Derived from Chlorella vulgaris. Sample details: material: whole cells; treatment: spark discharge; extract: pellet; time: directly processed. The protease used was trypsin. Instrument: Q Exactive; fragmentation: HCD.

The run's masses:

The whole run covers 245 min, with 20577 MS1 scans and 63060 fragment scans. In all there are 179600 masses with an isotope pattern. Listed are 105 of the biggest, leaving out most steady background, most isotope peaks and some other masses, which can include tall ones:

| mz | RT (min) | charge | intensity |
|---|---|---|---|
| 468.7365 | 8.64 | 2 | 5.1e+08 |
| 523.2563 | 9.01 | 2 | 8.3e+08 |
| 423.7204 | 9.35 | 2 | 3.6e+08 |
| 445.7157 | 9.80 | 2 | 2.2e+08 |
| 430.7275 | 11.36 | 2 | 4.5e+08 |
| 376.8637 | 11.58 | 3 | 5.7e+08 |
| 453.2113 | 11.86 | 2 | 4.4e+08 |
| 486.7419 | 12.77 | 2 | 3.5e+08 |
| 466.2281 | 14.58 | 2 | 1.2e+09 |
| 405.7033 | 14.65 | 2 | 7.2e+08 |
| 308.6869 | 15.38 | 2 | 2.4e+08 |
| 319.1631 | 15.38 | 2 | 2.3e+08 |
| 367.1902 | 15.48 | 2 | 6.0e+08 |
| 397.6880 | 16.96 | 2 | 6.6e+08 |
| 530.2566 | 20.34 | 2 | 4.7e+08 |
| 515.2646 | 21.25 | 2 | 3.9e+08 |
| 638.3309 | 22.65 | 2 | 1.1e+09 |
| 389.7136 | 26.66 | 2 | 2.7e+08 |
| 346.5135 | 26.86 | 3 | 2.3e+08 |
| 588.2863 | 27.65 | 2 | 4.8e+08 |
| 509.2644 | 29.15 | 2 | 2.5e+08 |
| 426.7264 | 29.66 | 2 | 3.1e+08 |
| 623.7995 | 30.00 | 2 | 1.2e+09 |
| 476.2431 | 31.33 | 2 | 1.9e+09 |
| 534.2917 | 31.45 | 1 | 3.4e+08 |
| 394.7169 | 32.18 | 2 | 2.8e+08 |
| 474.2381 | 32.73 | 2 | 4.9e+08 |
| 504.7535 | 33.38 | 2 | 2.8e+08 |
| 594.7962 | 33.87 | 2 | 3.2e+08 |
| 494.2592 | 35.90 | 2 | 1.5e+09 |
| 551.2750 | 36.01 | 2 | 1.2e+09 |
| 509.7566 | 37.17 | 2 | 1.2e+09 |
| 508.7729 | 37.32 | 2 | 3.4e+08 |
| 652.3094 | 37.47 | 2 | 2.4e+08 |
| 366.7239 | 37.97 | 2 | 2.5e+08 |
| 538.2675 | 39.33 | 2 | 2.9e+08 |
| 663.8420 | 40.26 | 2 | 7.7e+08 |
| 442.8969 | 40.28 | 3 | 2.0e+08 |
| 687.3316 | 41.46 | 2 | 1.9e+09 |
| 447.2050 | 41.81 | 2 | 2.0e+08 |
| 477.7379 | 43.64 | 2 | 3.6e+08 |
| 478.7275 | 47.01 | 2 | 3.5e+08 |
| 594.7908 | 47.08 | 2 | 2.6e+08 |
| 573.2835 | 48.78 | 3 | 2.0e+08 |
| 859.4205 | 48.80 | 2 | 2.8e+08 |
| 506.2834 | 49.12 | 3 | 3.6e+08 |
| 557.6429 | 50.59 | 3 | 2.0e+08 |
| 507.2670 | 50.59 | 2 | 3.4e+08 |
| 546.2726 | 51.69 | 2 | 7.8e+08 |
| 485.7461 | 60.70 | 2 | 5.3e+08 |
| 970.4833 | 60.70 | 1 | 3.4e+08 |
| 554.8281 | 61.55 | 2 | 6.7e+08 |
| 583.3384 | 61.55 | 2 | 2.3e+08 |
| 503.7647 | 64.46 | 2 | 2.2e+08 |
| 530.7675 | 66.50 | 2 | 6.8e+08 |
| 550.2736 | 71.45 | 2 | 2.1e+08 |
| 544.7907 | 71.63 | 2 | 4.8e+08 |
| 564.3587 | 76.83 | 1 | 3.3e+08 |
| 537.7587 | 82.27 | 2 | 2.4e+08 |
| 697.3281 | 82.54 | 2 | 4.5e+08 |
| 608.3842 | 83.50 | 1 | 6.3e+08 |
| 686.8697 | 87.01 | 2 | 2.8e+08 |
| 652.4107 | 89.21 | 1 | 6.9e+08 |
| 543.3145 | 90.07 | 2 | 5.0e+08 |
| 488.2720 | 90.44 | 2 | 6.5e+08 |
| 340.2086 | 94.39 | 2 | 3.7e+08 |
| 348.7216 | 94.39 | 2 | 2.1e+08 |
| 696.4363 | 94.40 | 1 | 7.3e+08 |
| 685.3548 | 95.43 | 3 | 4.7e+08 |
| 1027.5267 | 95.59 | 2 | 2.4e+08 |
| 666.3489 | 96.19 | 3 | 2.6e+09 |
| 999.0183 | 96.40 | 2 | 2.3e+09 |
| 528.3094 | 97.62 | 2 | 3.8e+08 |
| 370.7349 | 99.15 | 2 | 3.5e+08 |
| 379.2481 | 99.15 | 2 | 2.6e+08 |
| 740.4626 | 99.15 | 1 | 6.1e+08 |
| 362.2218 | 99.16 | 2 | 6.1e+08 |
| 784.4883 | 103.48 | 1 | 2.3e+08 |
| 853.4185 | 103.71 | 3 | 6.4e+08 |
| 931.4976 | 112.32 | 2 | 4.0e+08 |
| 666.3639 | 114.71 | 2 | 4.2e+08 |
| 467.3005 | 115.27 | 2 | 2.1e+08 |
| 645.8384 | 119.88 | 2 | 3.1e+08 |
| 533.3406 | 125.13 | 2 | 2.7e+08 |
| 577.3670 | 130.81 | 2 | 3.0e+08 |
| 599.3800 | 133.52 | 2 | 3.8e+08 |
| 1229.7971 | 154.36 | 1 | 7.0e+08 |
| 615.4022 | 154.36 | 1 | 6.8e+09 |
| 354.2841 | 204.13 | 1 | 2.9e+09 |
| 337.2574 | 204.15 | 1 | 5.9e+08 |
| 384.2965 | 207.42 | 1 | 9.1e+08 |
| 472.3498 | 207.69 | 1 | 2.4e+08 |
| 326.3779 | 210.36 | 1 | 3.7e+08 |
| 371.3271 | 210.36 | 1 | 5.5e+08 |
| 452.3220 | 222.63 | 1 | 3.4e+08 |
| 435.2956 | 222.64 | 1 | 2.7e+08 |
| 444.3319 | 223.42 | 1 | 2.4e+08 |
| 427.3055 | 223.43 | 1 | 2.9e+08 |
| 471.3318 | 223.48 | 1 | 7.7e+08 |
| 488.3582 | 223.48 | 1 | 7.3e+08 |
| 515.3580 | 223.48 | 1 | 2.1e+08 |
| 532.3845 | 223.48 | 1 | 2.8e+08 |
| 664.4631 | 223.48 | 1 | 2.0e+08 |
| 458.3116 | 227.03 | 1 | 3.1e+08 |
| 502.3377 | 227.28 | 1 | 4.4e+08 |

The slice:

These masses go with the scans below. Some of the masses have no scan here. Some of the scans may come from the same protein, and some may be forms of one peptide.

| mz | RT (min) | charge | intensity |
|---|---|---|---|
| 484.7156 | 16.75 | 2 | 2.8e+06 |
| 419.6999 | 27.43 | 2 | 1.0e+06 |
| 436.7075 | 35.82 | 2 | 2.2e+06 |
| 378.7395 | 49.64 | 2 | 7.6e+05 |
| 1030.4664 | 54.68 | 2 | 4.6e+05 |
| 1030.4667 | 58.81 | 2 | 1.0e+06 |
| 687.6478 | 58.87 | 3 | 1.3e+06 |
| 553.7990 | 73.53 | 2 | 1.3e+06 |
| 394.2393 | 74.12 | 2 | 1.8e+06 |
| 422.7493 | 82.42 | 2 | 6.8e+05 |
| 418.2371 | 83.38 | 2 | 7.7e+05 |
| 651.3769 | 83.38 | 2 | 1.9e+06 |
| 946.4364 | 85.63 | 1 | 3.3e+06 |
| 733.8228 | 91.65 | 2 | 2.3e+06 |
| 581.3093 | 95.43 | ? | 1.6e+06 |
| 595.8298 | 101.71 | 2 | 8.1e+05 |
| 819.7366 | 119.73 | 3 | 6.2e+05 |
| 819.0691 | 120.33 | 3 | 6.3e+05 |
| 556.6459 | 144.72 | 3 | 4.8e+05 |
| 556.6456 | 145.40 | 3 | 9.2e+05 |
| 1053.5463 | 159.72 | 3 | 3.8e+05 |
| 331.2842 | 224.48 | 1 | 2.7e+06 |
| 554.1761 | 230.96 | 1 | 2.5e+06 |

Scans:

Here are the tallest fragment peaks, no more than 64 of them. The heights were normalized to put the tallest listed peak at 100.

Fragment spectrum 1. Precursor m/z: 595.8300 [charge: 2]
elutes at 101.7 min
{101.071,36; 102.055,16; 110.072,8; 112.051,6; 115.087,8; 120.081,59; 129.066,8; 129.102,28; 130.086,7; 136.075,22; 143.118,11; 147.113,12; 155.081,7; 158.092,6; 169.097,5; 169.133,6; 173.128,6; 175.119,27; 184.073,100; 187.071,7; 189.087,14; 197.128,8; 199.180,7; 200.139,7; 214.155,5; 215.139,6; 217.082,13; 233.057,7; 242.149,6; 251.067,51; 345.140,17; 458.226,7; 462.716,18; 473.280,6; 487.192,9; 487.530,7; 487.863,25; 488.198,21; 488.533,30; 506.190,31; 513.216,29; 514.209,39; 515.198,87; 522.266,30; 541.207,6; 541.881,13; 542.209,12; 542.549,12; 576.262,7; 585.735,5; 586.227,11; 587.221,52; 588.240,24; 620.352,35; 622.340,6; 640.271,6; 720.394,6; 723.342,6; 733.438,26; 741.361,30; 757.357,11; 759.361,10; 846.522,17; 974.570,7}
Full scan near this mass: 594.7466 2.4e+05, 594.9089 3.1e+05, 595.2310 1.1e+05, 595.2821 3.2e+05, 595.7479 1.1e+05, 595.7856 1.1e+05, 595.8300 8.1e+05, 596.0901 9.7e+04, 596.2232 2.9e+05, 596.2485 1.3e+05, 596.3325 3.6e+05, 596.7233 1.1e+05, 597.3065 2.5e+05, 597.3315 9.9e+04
Putative peptide: SEQLLGQFLR
Estimated probability: 0.99
Protein: NADP-dependent oxidoreductase domain-containing protein (D9Q98_007715, A0A9D4THE3)
Assignments:
120.081  immonium F
101.071  immonium Q
620.352  y(5)
175.119  y(1)
733.438  y(6)
846.522  y(7)
345.140  b(3)
102.055  immonium E
189.087  a(2)
217.082  b(2)
974.570  y(8)
458.226  b(4)
158.092  y(1)-NH3

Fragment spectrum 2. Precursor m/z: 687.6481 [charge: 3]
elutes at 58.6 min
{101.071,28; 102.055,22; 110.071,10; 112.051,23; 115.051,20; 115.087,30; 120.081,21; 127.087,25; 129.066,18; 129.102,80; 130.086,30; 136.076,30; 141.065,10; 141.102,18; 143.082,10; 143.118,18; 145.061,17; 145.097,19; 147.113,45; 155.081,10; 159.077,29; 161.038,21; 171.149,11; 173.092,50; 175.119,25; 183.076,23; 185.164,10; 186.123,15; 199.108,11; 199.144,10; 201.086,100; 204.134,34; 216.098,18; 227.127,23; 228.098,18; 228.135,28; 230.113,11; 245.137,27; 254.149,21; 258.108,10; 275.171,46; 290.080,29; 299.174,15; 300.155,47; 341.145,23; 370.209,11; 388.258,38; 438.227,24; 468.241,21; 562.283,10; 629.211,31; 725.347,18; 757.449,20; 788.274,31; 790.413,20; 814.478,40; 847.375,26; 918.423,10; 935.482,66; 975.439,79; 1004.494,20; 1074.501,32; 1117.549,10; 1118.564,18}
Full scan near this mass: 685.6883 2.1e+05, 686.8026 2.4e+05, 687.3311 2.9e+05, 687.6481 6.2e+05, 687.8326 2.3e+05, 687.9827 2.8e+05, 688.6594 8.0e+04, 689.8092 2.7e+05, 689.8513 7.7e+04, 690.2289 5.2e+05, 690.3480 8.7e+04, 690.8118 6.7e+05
Putative peptide: TGGGGGGGGDDAGGN[+0.9840]GTGAGGAILAGK via the M+1 peak
Estimated probability: 0.90
Protein: Uncharacterized protein (D9Q98_003970, A0A9D4YY41)
Assignments:
129.102  y(1)-H2O
275.171  y(3)
147.113  y(1)
814.478  y(10)
388.258  y(4)
204.134  y(2)
788.274  b(11)
130.086  y(1)-NH3
159.077  b(2)
757.449  y(9)
216.098  b(3)
186.123  y(2)-H2O
299.174  int GGAI
230.113  int TGA
141.065  b(2)-H2O

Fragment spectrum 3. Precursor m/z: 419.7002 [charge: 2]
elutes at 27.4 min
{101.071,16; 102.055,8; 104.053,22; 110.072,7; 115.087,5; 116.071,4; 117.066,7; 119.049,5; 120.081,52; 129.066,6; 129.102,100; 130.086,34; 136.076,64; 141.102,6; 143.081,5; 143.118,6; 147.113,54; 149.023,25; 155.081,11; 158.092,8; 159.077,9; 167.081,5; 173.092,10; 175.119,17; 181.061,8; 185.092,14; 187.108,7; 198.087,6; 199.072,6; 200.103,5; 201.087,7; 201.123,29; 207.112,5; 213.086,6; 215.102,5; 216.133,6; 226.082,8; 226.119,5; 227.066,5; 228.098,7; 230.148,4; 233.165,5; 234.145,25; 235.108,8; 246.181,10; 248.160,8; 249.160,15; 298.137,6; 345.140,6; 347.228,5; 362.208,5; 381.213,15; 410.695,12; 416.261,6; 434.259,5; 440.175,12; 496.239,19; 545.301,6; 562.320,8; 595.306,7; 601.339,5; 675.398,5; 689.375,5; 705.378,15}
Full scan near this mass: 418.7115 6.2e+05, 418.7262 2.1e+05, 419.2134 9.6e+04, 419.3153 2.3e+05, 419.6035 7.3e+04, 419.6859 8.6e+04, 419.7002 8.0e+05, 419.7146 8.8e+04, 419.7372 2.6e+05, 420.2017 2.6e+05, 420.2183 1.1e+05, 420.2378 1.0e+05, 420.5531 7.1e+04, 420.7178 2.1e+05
Putative peptide: QDVDFSK
Estimated probability: 0.95
Protein: 6-phosphogluconolactonase (D9Q98_002263, A0A9D4TVY2)
Assignments:
129.102  y(1)-H2O
147.113  y(1)
120.081  immonium F
130.086  y(1)-NH3
234.145  y(2)
496.239  y(4)
101.071  a(1)
381.213  y(3)
410.695  parent-H2O 2+
440.175  b(4)-H2O
226.082  b(2)-H2O
595.306  y(5)
216.133  y(2)-H2O
227.066  b(2)-NH3

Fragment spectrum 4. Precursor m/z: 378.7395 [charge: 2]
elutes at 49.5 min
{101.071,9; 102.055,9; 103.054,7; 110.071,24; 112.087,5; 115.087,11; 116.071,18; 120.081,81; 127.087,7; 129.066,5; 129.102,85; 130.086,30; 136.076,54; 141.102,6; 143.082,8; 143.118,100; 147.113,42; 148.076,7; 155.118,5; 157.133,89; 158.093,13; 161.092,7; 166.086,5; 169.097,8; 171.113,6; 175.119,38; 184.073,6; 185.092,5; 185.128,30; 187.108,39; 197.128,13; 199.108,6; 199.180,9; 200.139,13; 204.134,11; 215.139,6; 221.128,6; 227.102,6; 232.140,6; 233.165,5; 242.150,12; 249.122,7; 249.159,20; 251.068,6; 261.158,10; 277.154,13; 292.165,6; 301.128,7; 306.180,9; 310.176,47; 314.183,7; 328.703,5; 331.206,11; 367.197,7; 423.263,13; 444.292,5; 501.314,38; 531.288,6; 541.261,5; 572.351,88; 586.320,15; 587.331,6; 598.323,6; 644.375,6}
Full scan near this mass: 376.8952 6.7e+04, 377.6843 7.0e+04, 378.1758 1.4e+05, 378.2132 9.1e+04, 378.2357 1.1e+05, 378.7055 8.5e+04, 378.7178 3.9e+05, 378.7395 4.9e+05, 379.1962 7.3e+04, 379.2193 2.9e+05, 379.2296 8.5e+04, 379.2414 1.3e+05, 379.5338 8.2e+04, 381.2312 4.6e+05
Putative peptide: ALAGLVGR
Estimated probability: 0.95
Protein: 6-phosphogluconolactonase (D9Q98_002263, A0A9D4TVY2)
Assignments:
157.133  a(2)
572.351  y(6)
501.314  y(5)
175.119  y(1)
185.128  b(2)
158.093  y(1)-NH3
242.150  int LAG
331.206  y(3)
314.183  y(3)-NH3
232.140  y(2)
444.292  y(4)
112.087  immonium R-NH3

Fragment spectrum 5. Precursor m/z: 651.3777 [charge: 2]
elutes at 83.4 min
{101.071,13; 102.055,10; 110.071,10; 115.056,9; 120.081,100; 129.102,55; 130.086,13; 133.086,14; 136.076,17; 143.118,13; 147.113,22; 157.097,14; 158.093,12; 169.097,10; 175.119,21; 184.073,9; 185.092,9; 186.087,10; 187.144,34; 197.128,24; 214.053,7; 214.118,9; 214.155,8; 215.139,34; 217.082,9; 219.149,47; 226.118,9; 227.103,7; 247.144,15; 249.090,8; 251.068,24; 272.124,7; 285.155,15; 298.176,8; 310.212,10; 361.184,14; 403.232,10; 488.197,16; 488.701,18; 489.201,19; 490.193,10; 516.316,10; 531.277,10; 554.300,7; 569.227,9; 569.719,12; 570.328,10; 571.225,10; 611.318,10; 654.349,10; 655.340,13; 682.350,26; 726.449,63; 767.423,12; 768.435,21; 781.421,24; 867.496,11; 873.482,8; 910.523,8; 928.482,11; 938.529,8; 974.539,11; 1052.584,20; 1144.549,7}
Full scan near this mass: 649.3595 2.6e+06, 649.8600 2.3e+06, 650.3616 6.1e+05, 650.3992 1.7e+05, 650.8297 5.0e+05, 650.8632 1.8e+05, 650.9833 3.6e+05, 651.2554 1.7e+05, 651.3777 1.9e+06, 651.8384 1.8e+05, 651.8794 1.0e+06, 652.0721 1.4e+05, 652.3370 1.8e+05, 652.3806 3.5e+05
Putative peptide: ITLTM[+15.9949]PLLNAAK
Estimated probability: 0.99
Protein: 6-phosphogluconolactonase (D9Q98_002263, A0A9D4TVY2)
Assignments:
726.449  y(7)
129.102  y(1)-H2O
187.144  a(2)
215.139  b(2)
197.128  b(2)-H2O
147.113  y(1)
768.435  b(7)-H2O
655.340  b(6)-H2O
130.086  y(1)-NH3
974.539  y(9)
516.316  y(5)
310.212  b(3)-H2O
403.232  y(4)
873.482  y(8)

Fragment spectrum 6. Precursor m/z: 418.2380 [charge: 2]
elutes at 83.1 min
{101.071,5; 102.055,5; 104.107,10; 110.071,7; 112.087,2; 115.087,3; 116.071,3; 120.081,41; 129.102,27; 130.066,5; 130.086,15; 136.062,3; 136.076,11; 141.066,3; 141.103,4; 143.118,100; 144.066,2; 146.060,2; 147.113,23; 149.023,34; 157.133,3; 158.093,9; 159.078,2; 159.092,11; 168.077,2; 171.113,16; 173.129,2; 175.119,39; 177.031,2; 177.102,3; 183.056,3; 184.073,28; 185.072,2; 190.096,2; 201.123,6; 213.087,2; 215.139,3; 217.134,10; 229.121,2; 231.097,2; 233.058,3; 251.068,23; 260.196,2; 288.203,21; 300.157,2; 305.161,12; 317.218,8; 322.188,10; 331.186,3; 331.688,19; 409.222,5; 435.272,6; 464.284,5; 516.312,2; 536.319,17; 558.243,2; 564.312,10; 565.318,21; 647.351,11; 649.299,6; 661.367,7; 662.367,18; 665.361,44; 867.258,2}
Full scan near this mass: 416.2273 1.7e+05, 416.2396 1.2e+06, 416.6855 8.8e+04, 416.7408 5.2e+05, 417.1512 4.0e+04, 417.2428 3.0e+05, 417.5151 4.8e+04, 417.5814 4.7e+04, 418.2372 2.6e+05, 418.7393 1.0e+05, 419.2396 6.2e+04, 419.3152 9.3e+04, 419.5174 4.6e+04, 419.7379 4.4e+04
Putative peptide: GIETLFR
Estimated probability: 0.99
Protein: Uncharacterized protein (D9Q98_003970, A0A9D4YY41)
Assignments:
143.118  a(2)
665.361  y(5)
120.081  immonium F
175.119  y(1)
536.319  y(4)
171.113  b(2)
305.161  y(2)-NH3
647.351  y(5)-H2O
322.188  y(2)
158.093  y(1)-NH3
435.272  y(3)
102.055  immonium E
215.139  int TL
213.087  int ET-H2O
300.157  b(3)
231.097  int ET
112.087  immonium R-NH3

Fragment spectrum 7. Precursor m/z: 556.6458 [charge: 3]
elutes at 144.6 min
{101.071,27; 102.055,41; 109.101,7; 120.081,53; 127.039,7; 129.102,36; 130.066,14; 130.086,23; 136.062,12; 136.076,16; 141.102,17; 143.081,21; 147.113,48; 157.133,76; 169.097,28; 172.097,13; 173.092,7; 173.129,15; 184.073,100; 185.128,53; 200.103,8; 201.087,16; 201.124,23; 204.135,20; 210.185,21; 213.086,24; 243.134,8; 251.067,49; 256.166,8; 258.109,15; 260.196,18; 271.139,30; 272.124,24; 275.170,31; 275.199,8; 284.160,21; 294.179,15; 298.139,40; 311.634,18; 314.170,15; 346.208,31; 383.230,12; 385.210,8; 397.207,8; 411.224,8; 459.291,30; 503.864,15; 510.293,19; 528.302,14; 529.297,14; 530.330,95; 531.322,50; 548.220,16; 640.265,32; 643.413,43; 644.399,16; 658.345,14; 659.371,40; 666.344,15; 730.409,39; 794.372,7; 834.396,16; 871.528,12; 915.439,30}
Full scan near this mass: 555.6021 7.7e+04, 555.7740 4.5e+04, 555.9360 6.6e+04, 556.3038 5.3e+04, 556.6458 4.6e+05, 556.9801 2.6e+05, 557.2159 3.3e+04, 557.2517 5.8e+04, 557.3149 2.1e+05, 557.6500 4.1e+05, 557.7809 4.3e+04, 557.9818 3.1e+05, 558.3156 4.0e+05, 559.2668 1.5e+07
Putative peptide: ALETLPAELAEALAAGK
Estimated probability: 0.99
Protein: Uncharacterized protein (D9Q98_003970, A0A9D4YY41)
Assignments:
530.330  y(6)
157.133  a(2)
185.128  b(2)
147.113  y(1)
102.055  immonium E
298.139  int PAE
659.371  y(7)
730.409  y(8)
129.102  y(1)-H2O
275.170  y(3)
346.208  y(4)
459.291  y(5)
272.124  int AEA
130.086  y(1)-NH3
204.135  y(2)
510.293  b(5)-H2O
314.170  b(3)
528.302  b(5)
383.230  int TLPA
385.210  int AELA
200.103  int AAG
397.207  b(4)-H2O
411.224  int LPAE
256.166  int ALA

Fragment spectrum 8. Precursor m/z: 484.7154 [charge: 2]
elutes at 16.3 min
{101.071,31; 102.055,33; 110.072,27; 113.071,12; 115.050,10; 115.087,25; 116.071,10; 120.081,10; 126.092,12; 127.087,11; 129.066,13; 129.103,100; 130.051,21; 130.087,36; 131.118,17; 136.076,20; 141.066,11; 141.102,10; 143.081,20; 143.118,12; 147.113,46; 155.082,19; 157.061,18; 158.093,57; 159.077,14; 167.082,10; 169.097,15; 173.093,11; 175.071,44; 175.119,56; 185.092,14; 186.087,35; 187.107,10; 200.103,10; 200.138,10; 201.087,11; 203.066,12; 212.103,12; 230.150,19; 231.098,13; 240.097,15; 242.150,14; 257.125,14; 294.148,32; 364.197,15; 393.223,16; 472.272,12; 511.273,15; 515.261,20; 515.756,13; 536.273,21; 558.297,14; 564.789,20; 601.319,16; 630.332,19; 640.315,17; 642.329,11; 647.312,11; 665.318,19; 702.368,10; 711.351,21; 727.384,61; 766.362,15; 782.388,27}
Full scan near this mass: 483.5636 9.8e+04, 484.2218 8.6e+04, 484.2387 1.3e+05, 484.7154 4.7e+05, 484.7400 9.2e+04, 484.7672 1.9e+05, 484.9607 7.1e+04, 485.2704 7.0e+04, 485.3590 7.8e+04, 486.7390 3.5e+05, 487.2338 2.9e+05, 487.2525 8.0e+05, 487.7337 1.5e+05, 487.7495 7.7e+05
Putative peptide: DSTEEIM[+15.9949]K
Estimated probability: 0.90
Protein: Caltractin (D9Q98_009852, A0A9D4YSK3)
Assignments:
129.103  y(1)-H2O
147.113  y(1)
175.071  a(2)
130.087  y(1)-NH3
102.055  immonium E
294.148  y(2)
536.273  y(4)
230.150  y(2)-CH4SO
665.318  y(5)
601.319  y(5)-CH4SO
766.362  y(6)
203.066  b(2)
647.312  y(5)-H2O
702.368  y(6)-CH4SO

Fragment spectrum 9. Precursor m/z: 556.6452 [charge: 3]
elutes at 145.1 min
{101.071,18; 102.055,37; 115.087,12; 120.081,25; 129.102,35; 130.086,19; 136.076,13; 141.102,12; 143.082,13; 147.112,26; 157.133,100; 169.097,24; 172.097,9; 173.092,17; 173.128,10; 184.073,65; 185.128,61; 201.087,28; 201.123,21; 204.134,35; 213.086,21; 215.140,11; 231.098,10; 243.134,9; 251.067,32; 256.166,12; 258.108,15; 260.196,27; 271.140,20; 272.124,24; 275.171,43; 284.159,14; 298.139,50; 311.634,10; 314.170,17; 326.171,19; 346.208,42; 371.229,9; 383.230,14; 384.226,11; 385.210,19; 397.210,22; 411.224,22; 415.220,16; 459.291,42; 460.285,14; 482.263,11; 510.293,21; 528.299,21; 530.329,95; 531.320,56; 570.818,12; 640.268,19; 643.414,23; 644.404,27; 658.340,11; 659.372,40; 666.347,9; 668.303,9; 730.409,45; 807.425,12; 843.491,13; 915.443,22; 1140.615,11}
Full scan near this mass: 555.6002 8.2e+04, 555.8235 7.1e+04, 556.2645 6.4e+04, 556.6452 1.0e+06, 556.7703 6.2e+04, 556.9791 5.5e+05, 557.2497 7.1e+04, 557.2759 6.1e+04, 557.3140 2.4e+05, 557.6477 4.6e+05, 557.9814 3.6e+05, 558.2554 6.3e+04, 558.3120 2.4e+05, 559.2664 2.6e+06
The same precursor as scan 7. Recurring here: that scan's y(1), y(2), y(3), y(4), y(5), y(6), y(7) and y(8).
Putative peptide: ALETLPAELAEALAAGK
Estimated probability: 0.99
Protein: Uncharacterized protein (D9Q98_003970, A0A9D4YY41)
Assignments:
157.133  a(2)
530.329  y(6)
185.128  b(2)
298.139  int PAE
730.409  y(8)
275.171  y(3)
459.291  y(5)
346.208  y(4)
659.372  y(7)
102.055  immonium E
129.102  y(1)-H2O
204.134  y(2)
201.087  int AE
147.112  y(1)
272.124  int AEA
169.097  int PA
411.224  int LPAE
397.210  b(4)-H2O
213.086  int ET-H2O
528.299  b(5)
510.293  b(5)-H2O
130.086  y(1)-NH3
385.210  int AELA
173.092  int AE-CO
314.170  b(3)
415.220  b(4)
383.230  int TLPA
843.491  y(9)
143.082  int AA
141.102  int PA-CO
570.818  y(12) 2+
115.087  int AA-CO
256.166  int ALA
807.425  b(8)-H2O
482.263  int PAELA
215.140  int TL
1140.615  y(12)
231.098  int ET
243.134  int LE

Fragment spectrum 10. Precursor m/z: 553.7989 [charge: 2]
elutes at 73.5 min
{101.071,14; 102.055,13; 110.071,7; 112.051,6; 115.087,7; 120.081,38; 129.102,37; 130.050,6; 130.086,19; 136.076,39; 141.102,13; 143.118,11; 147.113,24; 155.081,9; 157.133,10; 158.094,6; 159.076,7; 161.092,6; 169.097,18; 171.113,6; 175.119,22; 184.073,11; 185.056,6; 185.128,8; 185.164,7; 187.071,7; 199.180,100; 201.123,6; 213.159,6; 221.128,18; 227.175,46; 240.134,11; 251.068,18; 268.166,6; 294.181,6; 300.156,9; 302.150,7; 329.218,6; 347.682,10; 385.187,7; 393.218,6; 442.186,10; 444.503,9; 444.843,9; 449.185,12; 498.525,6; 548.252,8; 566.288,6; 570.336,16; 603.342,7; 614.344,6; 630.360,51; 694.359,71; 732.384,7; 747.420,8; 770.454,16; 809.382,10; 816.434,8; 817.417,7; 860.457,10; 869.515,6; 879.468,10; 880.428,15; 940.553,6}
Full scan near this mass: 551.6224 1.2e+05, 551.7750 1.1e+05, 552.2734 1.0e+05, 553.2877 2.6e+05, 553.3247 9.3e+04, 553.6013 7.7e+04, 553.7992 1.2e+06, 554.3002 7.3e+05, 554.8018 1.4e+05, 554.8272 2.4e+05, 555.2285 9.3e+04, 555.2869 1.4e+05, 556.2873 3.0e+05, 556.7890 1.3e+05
Putative peptide: LLADPGFM[+15.9949]VK
Estimated probability: 0.99
Protein: Uncharacterized protein (D9Q98_003970, A0A9D4YY41)
Assignments:
199.180  a(2)
694.359  y(6)
630.360  y(6)-CH4SO
227.175  b(2)
120.081  immonium F
129.102  y(1)-H2O
147.113  y(1)
130.086  y(1)-NH3
880.428  y(8)
449.185  int PGFM[+15.9949]
809.382  y(7)
347.682  y(6) 2+
300.156  int LAD
548.252  int PGFM[+15.9949]V
302.150  int PGF
393.218  y(3)
329.218  y(3)-CH4SO

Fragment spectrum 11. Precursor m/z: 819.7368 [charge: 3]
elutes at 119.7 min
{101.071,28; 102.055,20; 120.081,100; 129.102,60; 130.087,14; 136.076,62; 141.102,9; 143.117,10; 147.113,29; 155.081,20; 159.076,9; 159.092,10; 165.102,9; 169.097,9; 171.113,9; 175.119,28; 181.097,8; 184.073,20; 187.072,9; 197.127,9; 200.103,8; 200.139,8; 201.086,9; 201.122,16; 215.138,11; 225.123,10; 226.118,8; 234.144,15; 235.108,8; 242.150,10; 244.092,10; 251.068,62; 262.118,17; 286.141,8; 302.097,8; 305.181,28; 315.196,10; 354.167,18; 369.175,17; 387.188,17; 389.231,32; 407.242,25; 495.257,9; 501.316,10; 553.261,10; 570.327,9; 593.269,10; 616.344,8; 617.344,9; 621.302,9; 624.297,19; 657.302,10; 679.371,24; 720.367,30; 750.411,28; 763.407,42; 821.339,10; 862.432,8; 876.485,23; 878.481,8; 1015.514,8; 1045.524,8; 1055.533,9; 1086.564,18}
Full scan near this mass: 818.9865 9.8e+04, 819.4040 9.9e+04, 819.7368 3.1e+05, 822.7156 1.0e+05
Putative peptide: LGVNQLSGGLDDFNM[+15.9949]QAGGFIASK via the M+2 peak
Estimated probability: 0.80
Could also be: LGVN[+0.9840]QLSGGLDDFNM[+15.9949]QAGGFIASK via the M+1 peak [0.05]
Either deamidation, or the instrument picked a heavier isotope.
Protein: Protein kinase domain-containing protein (D9Q98_007315, A0A9D4YVR7)
Assignments for the first candidate:
120.081  immonium F
129.102  y(1)-H2O
147.113  y(1)
101.071  immonium Q
750.411  y(8)
305.181  y(3)
679.371  y(7)
262.118  int GGF
201.122  y(4)-NH3 2+
234.144  y(2)
130.087  y(1)-NH3
143.117  a(2)
171.113  b(2)
495.257  b(5)-NH3
878.481  y(9)
286.141  int GLD

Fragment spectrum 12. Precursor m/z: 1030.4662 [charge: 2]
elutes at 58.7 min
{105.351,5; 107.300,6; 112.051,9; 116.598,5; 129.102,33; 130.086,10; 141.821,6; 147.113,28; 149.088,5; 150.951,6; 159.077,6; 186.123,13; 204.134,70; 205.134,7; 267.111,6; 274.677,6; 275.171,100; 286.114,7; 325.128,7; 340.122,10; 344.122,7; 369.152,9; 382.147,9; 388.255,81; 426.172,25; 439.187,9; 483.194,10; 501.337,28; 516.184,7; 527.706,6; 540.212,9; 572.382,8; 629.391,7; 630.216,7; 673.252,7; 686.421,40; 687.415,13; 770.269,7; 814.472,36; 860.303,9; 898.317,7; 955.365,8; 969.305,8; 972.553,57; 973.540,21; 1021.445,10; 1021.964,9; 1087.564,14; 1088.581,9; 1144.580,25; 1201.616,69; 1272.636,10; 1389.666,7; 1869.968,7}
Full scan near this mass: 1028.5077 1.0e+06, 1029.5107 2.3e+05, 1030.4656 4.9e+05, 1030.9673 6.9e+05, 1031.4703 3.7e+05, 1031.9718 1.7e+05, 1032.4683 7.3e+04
Putative peptide: TGGGGGGGGDDAGGN[+0.9840]GTGAGGAILAGK
Estimated probability: 0.95
Protein: Uncharacterized protein (D9Q98_003970, A0A9D4YY41)
Assignments:
275.171  y(3)
388.255  y(4)
204.134  y(2)
1201.616  y(15)
972.553  y(12)
686.421  y(8)
814.472  y(10)
129.102  y(1)-H2O
501.337  y(5)
147.113  y(1)
1144.580  y(14)
426.172  b(7)-H2O
1087.564  y(13)
186.123  y(2)-H2O
1021.445  parent-H2O 2+
483.194  b(8)-H2O
1272.636  y(16)
130.086  y(1)-NH3
1021.964  parent-NH3 2+
369.152  b(6)-H2O
540.212  b(9)-H2O
955.365  b(14)-H2O
572.382  y(6)
898.317  b(13)-H2O
629.391  y(7)
673.252  b(10)
770.269  b(11)-H2O
159.077  b(2)

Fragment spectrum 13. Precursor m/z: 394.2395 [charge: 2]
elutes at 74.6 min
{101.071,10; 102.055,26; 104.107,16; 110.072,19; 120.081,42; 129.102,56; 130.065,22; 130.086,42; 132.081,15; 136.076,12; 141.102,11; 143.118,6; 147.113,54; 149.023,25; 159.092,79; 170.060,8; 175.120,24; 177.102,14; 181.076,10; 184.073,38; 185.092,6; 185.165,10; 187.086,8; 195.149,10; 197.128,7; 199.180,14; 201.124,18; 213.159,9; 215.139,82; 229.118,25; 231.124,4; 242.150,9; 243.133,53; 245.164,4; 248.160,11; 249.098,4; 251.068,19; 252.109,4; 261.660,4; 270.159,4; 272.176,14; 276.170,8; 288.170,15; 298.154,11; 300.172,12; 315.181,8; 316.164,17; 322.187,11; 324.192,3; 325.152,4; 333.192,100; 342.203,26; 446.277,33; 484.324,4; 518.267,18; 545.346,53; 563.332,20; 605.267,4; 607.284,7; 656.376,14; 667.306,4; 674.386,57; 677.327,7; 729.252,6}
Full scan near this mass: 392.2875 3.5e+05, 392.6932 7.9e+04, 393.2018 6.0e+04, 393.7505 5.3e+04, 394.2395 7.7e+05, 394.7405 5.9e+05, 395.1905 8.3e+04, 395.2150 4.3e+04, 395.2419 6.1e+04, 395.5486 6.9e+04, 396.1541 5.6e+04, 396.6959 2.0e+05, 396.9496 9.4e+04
Putative peptide: LEVIASR
Estimated probability: 0.75
Protein: C-CAP/cofactor C-like domain-containing protein (D9Q98_009754, A0A9D4YSF2), if the peptide is right
Assignments:
333.192  y(3)
215.139  a(2)
674.386  y(6)
545.346  y(5)
243.133  b(2)
446.277  y(4)
342.203  b(3)
102.055  immonium E
175.120  y(1)
316.164  y(3)-NH3
656.376  y(6)-H2O
315.181  y(3)-H2O
324.192  b(3)-H2O

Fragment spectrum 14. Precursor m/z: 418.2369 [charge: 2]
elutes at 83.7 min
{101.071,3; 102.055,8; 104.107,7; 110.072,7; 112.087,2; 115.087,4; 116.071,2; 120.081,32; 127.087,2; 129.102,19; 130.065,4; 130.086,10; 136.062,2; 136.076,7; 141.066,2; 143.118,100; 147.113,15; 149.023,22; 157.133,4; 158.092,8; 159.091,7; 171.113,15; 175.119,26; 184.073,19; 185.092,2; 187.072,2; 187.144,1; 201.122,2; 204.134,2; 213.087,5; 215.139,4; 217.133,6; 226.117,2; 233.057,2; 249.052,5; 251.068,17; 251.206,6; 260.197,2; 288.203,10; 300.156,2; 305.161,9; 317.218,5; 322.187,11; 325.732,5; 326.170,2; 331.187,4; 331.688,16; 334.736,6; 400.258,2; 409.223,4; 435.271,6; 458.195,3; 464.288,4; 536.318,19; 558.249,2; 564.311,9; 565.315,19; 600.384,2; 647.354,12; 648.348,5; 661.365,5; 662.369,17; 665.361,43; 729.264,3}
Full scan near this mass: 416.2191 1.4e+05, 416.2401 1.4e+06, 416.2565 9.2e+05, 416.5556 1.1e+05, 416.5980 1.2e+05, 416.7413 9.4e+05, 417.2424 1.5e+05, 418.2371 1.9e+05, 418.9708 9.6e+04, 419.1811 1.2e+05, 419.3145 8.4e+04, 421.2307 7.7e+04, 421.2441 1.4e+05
Same precursor as scan 6. Shared peaks include scan 6's b(2), b(3), y(1), y(2), y(3), y(4) and y(5).
Putative peptide: GIETLFR
Estimated probability: 0.99
Protein: Uncharacterized protein (D9Q98_003970, A0A9D4YY41)
Assignments:
143.118  a(2)
665.361  y(5)
120.081  immonium F
175.119  y(1)
536.318  y(4)
171.113  b(2)
647.354  y(5)-H2O
322.187  y(2)
305.161  y(2)-NH3
102.055  immonium E
158.092  y(1)-NH3
435.271  y(3)
215.139  int TL
112.087  immonium R-NH3
300.156  b(3)
187.144  int TL-CO

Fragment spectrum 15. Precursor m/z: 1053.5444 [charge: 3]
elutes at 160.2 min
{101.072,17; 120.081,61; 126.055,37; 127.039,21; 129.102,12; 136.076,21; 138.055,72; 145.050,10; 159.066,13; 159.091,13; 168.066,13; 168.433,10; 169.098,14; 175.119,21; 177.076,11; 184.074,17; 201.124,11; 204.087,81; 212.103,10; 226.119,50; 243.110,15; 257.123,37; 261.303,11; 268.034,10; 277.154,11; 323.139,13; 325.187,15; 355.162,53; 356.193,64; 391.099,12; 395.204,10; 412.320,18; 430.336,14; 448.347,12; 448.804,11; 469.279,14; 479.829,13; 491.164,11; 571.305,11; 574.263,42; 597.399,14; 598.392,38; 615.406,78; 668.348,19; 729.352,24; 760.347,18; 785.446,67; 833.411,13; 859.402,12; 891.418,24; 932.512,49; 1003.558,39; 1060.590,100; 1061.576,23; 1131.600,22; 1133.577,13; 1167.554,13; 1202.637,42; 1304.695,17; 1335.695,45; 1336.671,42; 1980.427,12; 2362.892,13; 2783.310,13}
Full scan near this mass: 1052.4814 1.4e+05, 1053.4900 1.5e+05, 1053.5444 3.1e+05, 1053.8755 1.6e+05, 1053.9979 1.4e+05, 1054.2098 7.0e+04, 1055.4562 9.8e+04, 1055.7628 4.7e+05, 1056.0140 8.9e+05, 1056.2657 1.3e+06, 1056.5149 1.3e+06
Putative peptide: TLDLSSNQLSGVVPQEWTAAGAFPALESLR via the M+1 peak
Estimated probability: 0.90
Protein: Protein kinase domain-containing protein (D9Q98_007315, A0A9D4YVR7)
Assignments:
1060.590  y(10)
785.446  y(7)
356.193  int NQL
120.081  immonium F
932.512  y(8)
1202.637  y(12)
1003.558  y(9)
1131.600  y(11)
175.119  y(1)
101.072  immonium Q
325.187  int VPQ
159.091  immonium W
859.402  b(8)

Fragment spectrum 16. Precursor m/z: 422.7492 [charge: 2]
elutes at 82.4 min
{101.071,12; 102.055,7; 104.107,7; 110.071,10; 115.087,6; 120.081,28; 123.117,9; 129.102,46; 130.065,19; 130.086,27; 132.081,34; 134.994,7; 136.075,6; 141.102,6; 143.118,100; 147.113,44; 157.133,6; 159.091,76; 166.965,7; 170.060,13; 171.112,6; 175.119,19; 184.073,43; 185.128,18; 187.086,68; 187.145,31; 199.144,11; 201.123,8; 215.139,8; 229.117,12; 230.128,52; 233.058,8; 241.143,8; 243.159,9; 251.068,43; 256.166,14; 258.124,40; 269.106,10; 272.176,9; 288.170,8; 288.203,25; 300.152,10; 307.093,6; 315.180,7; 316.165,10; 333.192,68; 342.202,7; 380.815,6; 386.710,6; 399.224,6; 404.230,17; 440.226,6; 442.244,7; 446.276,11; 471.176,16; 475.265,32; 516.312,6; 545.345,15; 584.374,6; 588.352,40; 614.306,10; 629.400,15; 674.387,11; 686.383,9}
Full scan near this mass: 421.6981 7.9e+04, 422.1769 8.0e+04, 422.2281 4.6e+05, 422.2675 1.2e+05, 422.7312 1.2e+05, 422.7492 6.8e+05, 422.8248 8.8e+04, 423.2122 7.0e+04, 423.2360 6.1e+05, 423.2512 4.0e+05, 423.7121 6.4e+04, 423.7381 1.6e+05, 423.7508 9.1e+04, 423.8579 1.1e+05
Putative peptide: [+57.0215]-LEVIASR
Estimated probability: 0.90
Protein: C-CAP/cofactor C-like domain-containing protein (D9Q98_009754, A0A9D4YSF2)
Assignments:
143.118  a(1)
333.192  y(3)
175.119  y(1)
545.345  y(5)
674.387  y(6)
446.276  y(4)
300.152  b(2)
316.165  y(3)-NH3
342.202  int EVI
102.055  immonium E
315.180  y(3)-H2O
171.112  b(1)
399.224  b(3)

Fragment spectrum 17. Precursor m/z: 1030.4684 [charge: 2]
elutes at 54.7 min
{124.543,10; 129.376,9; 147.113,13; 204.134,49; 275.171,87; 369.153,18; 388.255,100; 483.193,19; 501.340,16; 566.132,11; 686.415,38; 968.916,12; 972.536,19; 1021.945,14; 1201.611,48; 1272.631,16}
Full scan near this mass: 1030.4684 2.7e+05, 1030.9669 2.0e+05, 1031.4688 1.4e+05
Same precursor as scan 12, but 4 min earlier. Shared peaks include scan 12's y(2), y(3), y(4), y(5), y(8), y(12), y(15) and y(16).
Putative peptide: TGGGGGGGGDDAGGN[+0.9840]GTGAGGAILAGK
Estimated probability: 0.90
Protein: Uncharacterized protein (D9Q98_003970, A0A9D4YY41)
Assignments:
388.255  y(4)
275.171  y(3)
204.134  y(2)
1201.611  y(15)
686.415  y(8)
972.536  y(12)
483.193  b(8)-H2O
369.153  b(6)-H2O
1272.631  y(16)
501.340  y(5)
1021.945  parent-NH3 2+
147.113  y(1)

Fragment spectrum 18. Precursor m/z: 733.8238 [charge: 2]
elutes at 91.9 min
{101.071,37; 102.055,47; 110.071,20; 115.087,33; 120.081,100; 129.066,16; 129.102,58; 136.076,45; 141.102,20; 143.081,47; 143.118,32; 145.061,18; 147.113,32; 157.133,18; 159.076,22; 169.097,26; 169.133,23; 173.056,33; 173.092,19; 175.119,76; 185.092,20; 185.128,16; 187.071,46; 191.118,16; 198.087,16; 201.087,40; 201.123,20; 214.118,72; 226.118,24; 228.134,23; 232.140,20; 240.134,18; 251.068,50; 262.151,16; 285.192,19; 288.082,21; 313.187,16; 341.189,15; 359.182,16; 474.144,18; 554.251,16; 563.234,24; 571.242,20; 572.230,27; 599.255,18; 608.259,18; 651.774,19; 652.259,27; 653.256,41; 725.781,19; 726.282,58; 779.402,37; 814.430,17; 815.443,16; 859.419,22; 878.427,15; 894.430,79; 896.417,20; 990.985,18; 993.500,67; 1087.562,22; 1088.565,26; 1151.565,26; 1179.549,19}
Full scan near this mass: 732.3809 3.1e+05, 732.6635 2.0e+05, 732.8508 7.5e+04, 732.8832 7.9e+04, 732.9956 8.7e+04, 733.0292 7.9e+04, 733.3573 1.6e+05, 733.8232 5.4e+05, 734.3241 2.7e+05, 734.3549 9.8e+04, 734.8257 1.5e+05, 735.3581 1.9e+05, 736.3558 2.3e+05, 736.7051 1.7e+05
Putative peptide: DGDGEVDTNEFLR
Estimated probability: 0.99
Protein: Caltractin (D9Q98_009852, A0A9D4YSK3)
Assignments:
120.081  immonium F
894.430  y(7)
175.119  y(1)
993.500  y(8)
102.055  immonium E
779.402  y(6)
173.056  b(2)
288.082  b(3)
145.061  a(2)
474.144  b(5)

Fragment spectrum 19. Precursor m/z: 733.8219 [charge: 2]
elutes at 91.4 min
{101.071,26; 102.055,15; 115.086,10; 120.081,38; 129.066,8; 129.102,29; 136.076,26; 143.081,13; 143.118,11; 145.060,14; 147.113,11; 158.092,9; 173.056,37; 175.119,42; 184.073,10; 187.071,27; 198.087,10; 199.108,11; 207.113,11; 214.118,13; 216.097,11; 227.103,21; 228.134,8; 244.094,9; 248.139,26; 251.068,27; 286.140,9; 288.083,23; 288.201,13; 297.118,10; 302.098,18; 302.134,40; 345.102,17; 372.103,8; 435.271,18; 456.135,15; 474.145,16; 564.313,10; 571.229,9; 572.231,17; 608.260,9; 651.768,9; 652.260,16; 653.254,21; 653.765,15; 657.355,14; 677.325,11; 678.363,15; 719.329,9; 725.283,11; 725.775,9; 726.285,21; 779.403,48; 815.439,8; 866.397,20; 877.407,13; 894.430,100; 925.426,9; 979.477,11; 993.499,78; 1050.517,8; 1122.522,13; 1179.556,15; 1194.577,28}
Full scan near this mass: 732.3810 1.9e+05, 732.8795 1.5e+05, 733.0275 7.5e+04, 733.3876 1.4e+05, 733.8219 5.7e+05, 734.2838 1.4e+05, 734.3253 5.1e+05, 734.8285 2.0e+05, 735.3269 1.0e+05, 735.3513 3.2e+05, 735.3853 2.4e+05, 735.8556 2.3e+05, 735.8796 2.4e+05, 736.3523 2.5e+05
The same precursor as scan 18. Shared peaks include that scan's b(2), b(3), b(5), y(1), y(6), y(7) and y(8).
Putative peptide: DGDGEVDTNEFLR
Estimated probability: 0.99
Protein: Caltractin (D9Q98_009852, A0A9D4YSK3)
Assignments:
894.430  y(7)
993.499  y(8)
779.403  y(6)
175.119  y(1)
120.081  immonium F
173.056  b(2)
187.071  int GE
288.083  b(3)
435.271  y(3)
302.098  int DGE
345.102  b(4)
474.145  b(5)
678.363  y(5)
456.135  b(5)-H2O
1179.556  y(10)
102.055  immonium E
145.060  a(2)
288.201  y(2)
877.407  y(7)-NH3
216.097  int TN
198.087  int TN-H2O
564.313  y(4)
286.140  int GEV
158.092  y(1)-NH3
244.094  int NE

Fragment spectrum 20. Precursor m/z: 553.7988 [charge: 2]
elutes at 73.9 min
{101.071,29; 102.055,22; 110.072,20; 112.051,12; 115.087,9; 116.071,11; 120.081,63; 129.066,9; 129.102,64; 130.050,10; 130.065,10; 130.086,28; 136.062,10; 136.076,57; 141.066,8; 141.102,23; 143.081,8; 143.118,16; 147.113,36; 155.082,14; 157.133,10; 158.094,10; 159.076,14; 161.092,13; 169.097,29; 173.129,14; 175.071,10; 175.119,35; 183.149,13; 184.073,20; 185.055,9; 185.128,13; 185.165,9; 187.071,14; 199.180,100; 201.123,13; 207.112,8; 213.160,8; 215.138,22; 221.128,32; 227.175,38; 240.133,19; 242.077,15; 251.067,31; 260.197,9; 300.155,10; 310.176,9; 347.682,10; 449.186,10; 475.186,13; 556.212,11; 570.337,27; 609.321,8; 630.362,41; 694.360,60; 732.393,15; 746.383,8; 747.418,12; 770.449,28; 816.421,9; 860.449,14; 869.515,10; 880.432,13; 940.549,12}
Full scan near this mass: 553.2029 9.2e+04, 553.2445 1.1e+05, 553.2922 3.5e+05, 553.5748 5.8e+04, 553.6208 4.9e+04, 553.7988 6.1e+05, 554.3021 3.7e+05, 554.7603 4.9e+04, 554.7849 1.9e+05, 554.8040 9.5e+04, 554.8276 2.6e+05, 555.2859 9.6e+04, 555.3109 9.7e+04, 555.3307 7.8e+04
The same precursor as scan 10 and at about the same time. Shared peaks include scan 10's b(2), y(1), y(6), y(6) 2+ and y(8).
Putative peptide: LLADPGFM[+15.9949]VK
Estimated probability: 0.90
Protein: Uncharacterized protein (D9Q98_003970, A0A9D4YY41)
Assignments:
199.180  a(2)
129.102  y(1)-H2O
120.081  immonium F
694.360  y(6)
630.362  y(6)-CH4SO
227.175  b(2)
147.113  y(1)
130.086  y(1)-NH3
880.432  y(8)
449.186  int PGFM[+15.9949]
300.155  int LAD
347.682  y(6) 2+
816.421  y(8)-CH4SO

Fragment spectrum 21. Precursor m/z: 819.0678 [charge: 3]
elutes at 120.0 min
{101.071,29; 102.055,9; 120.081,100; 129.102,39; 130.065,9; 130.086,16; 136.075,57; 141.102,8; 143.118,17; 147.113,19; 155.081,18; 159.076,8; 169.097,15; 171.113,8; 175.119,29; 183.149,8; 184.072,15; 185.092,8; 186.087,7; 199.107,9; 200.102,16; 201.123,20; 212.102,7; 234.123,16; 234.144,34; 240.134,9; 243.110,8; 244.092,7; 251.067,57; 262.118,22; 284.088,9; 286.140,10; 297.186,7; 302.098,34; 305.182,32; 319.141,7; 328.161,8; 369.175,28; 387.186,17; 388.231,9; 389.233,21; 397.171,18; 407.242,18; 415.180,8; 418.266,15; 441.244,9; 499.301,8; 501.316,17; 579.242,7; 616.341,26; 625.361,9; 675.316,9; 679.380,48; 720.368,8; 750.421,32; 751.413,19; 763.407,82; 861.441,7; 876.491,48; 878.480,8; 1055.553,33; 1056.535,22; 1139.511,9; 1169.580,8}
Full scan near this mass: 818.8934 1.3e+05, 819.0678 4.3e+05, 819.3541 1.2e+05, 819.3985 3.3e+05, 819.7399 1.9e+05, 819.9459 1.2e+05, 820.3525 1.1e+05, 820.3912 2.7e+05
Putative peptide: LGVNQLSGGLDDFNM[+15.9949]QAGGFIASK
Estimated probability: 0.90
Protein: Protein kinase domain-containing protein (D9Q98_007315, A0A9D4YVR7)
Assignments:
120.081  immonium F
679.380  y(7)
129.102  y(1)-H2O
234.144  y(2)
750.421  y(8)
305.182  y(3)
101.071  immonium Q
262.118  int GGF
201.123  y(4)-NH3 2+
147.113  y(1)
751.413  b(8)-H2O
143.118  a(2)
130.086  y(1)-NH3
418.266  y(4)
286.140  int GLD
625.361  b(6)
171.113  b(2)
878.480  y(9)
1169.580  b(12)
186.087  int AGG
861.441  y(9)-NH3

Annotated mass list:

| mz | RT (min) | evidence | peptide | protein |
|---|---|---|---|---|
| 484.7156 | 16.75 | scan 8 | DSTEEIM[+15.9949]K | Caltractin (A0A9D4YSK3) |
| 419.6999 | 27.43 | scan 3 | QDVDFSK | 6-phosphogluconolactonase (A0A9D4TVY2) |
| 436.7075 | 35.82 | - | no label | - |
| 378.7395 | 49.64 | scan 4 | ALAGLVGR | 6-phosphogluconolactonase (A0A9D4TVY2) |
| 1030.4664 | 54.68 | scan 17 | TGGGGGGGGDDAGGN[+0.9840]GTGAGGAILAGK | Uncharacterized protein (A0A9D4YY41) |
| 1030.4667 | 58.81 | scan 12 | TGGGGGGGGDDAGGN[+0.9840]GTGAGGAILAGK | Uncharacterized protein (A0A9D4YY41) |
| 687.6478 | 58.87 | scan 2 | TGGGGGGGGDDAGGN[+0.9840]GTGAGGAILAGK via the M+1 peak | Uncharacterized protein (A0A9D4YY41) |
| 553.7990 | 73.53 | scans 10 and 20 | LLADPGFM[+15.9949]VK | Uncharacterized protein (A0A9D4YY41) |
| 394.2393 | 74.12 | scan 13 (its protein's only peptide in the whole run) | LEVIASR (uncertain) | C-CAP/cofactor C-like domain-containing protein (A0A9D4YSF2), if the peptide is right (rests on one peptide) |
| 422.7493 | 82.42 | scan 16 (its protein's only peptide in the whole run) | [+57.0215]-LEVIASR | C-CAP/cofactor C-like domain-containing protein (A0A9D4YSF2) (rests on one peptide) |
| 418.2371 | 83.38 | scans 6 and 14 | GIETLFR | Uncharacterized protein (A0A9D4YY41) |
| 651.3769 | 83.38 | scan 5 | ITLTM[+15.9949]PLLNAAK | 6-phosphogluconolactonase (A0A9D4TVY2) |
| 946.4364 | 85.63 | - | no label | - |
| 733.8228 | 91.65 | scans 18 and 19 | DGDGEVDTNEFLR | Caltractin (A0A9D4YSK3) |
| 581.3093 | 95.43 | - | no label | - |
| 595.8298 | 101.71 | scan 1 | SEQLLGQFLR | NADP-dependent oxidoreductase domain-containing protein (A0A9D4THE3) |
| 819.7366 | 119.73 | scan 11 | LGVNQLSGGLDDFNM[+15.9949]QAGGFIASK via the M+2 peak (uncertain) | Protein kinase domain-containing protein (A0A9D4YVR7) |
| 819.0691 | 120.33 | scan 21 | LGVNQLSGGLDDFNM[+15.9949]QAGGFIASK | Protein kinase domain-containing protein (A0A9D4YVR7) |
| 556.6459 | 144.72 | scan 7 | ALETLPAELAEALAAGK | Uncharacterized protein (A0A9D4YY41) |
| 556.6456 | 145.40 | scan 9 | ALETLPAELAEALAAGK | Uncharacterized protein (A0A9D4YY41) |
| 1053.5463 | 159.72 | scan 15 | TLDLSSNQLSGVVPQEWTAAGAFPALESLR via the M+1 peak | Protein kinase domain-containing protein (A0A9D4YVR7) |
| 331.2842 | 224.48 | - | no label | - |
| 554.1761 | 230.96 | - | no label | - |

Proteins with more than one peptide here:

- Scans 2, 6, 7, 9, 10, 12, 14, 17 and 20: 4 peptides of Uncharacterized protein (D9Q98_003970, A0A9D4YY41). These scans cover residues 68-111, 142-151 and 323-329 of its 370 residues.
- Scans 3, 4 and 5: 3 peptides of 6-phosphogluconolactonase (D9Q98_002263, A0A9D4TVY2). These scans cover residues 162-176 and 296-307 of its 382 residues.
- Scans 8, 18 and 19: 2 peptides of Caltractin (D9Q98_009852, A0A9D4YSK3). These scans cover residues 106-113 and 157-169 of its 178 residues.
- Scans 11, 15 and 21: 2 peptides of Protein kinase domain-containing protein (D9Q98_007315, A0A9D4YVR7). These scans cover residues 109-162 of its 1047 residues.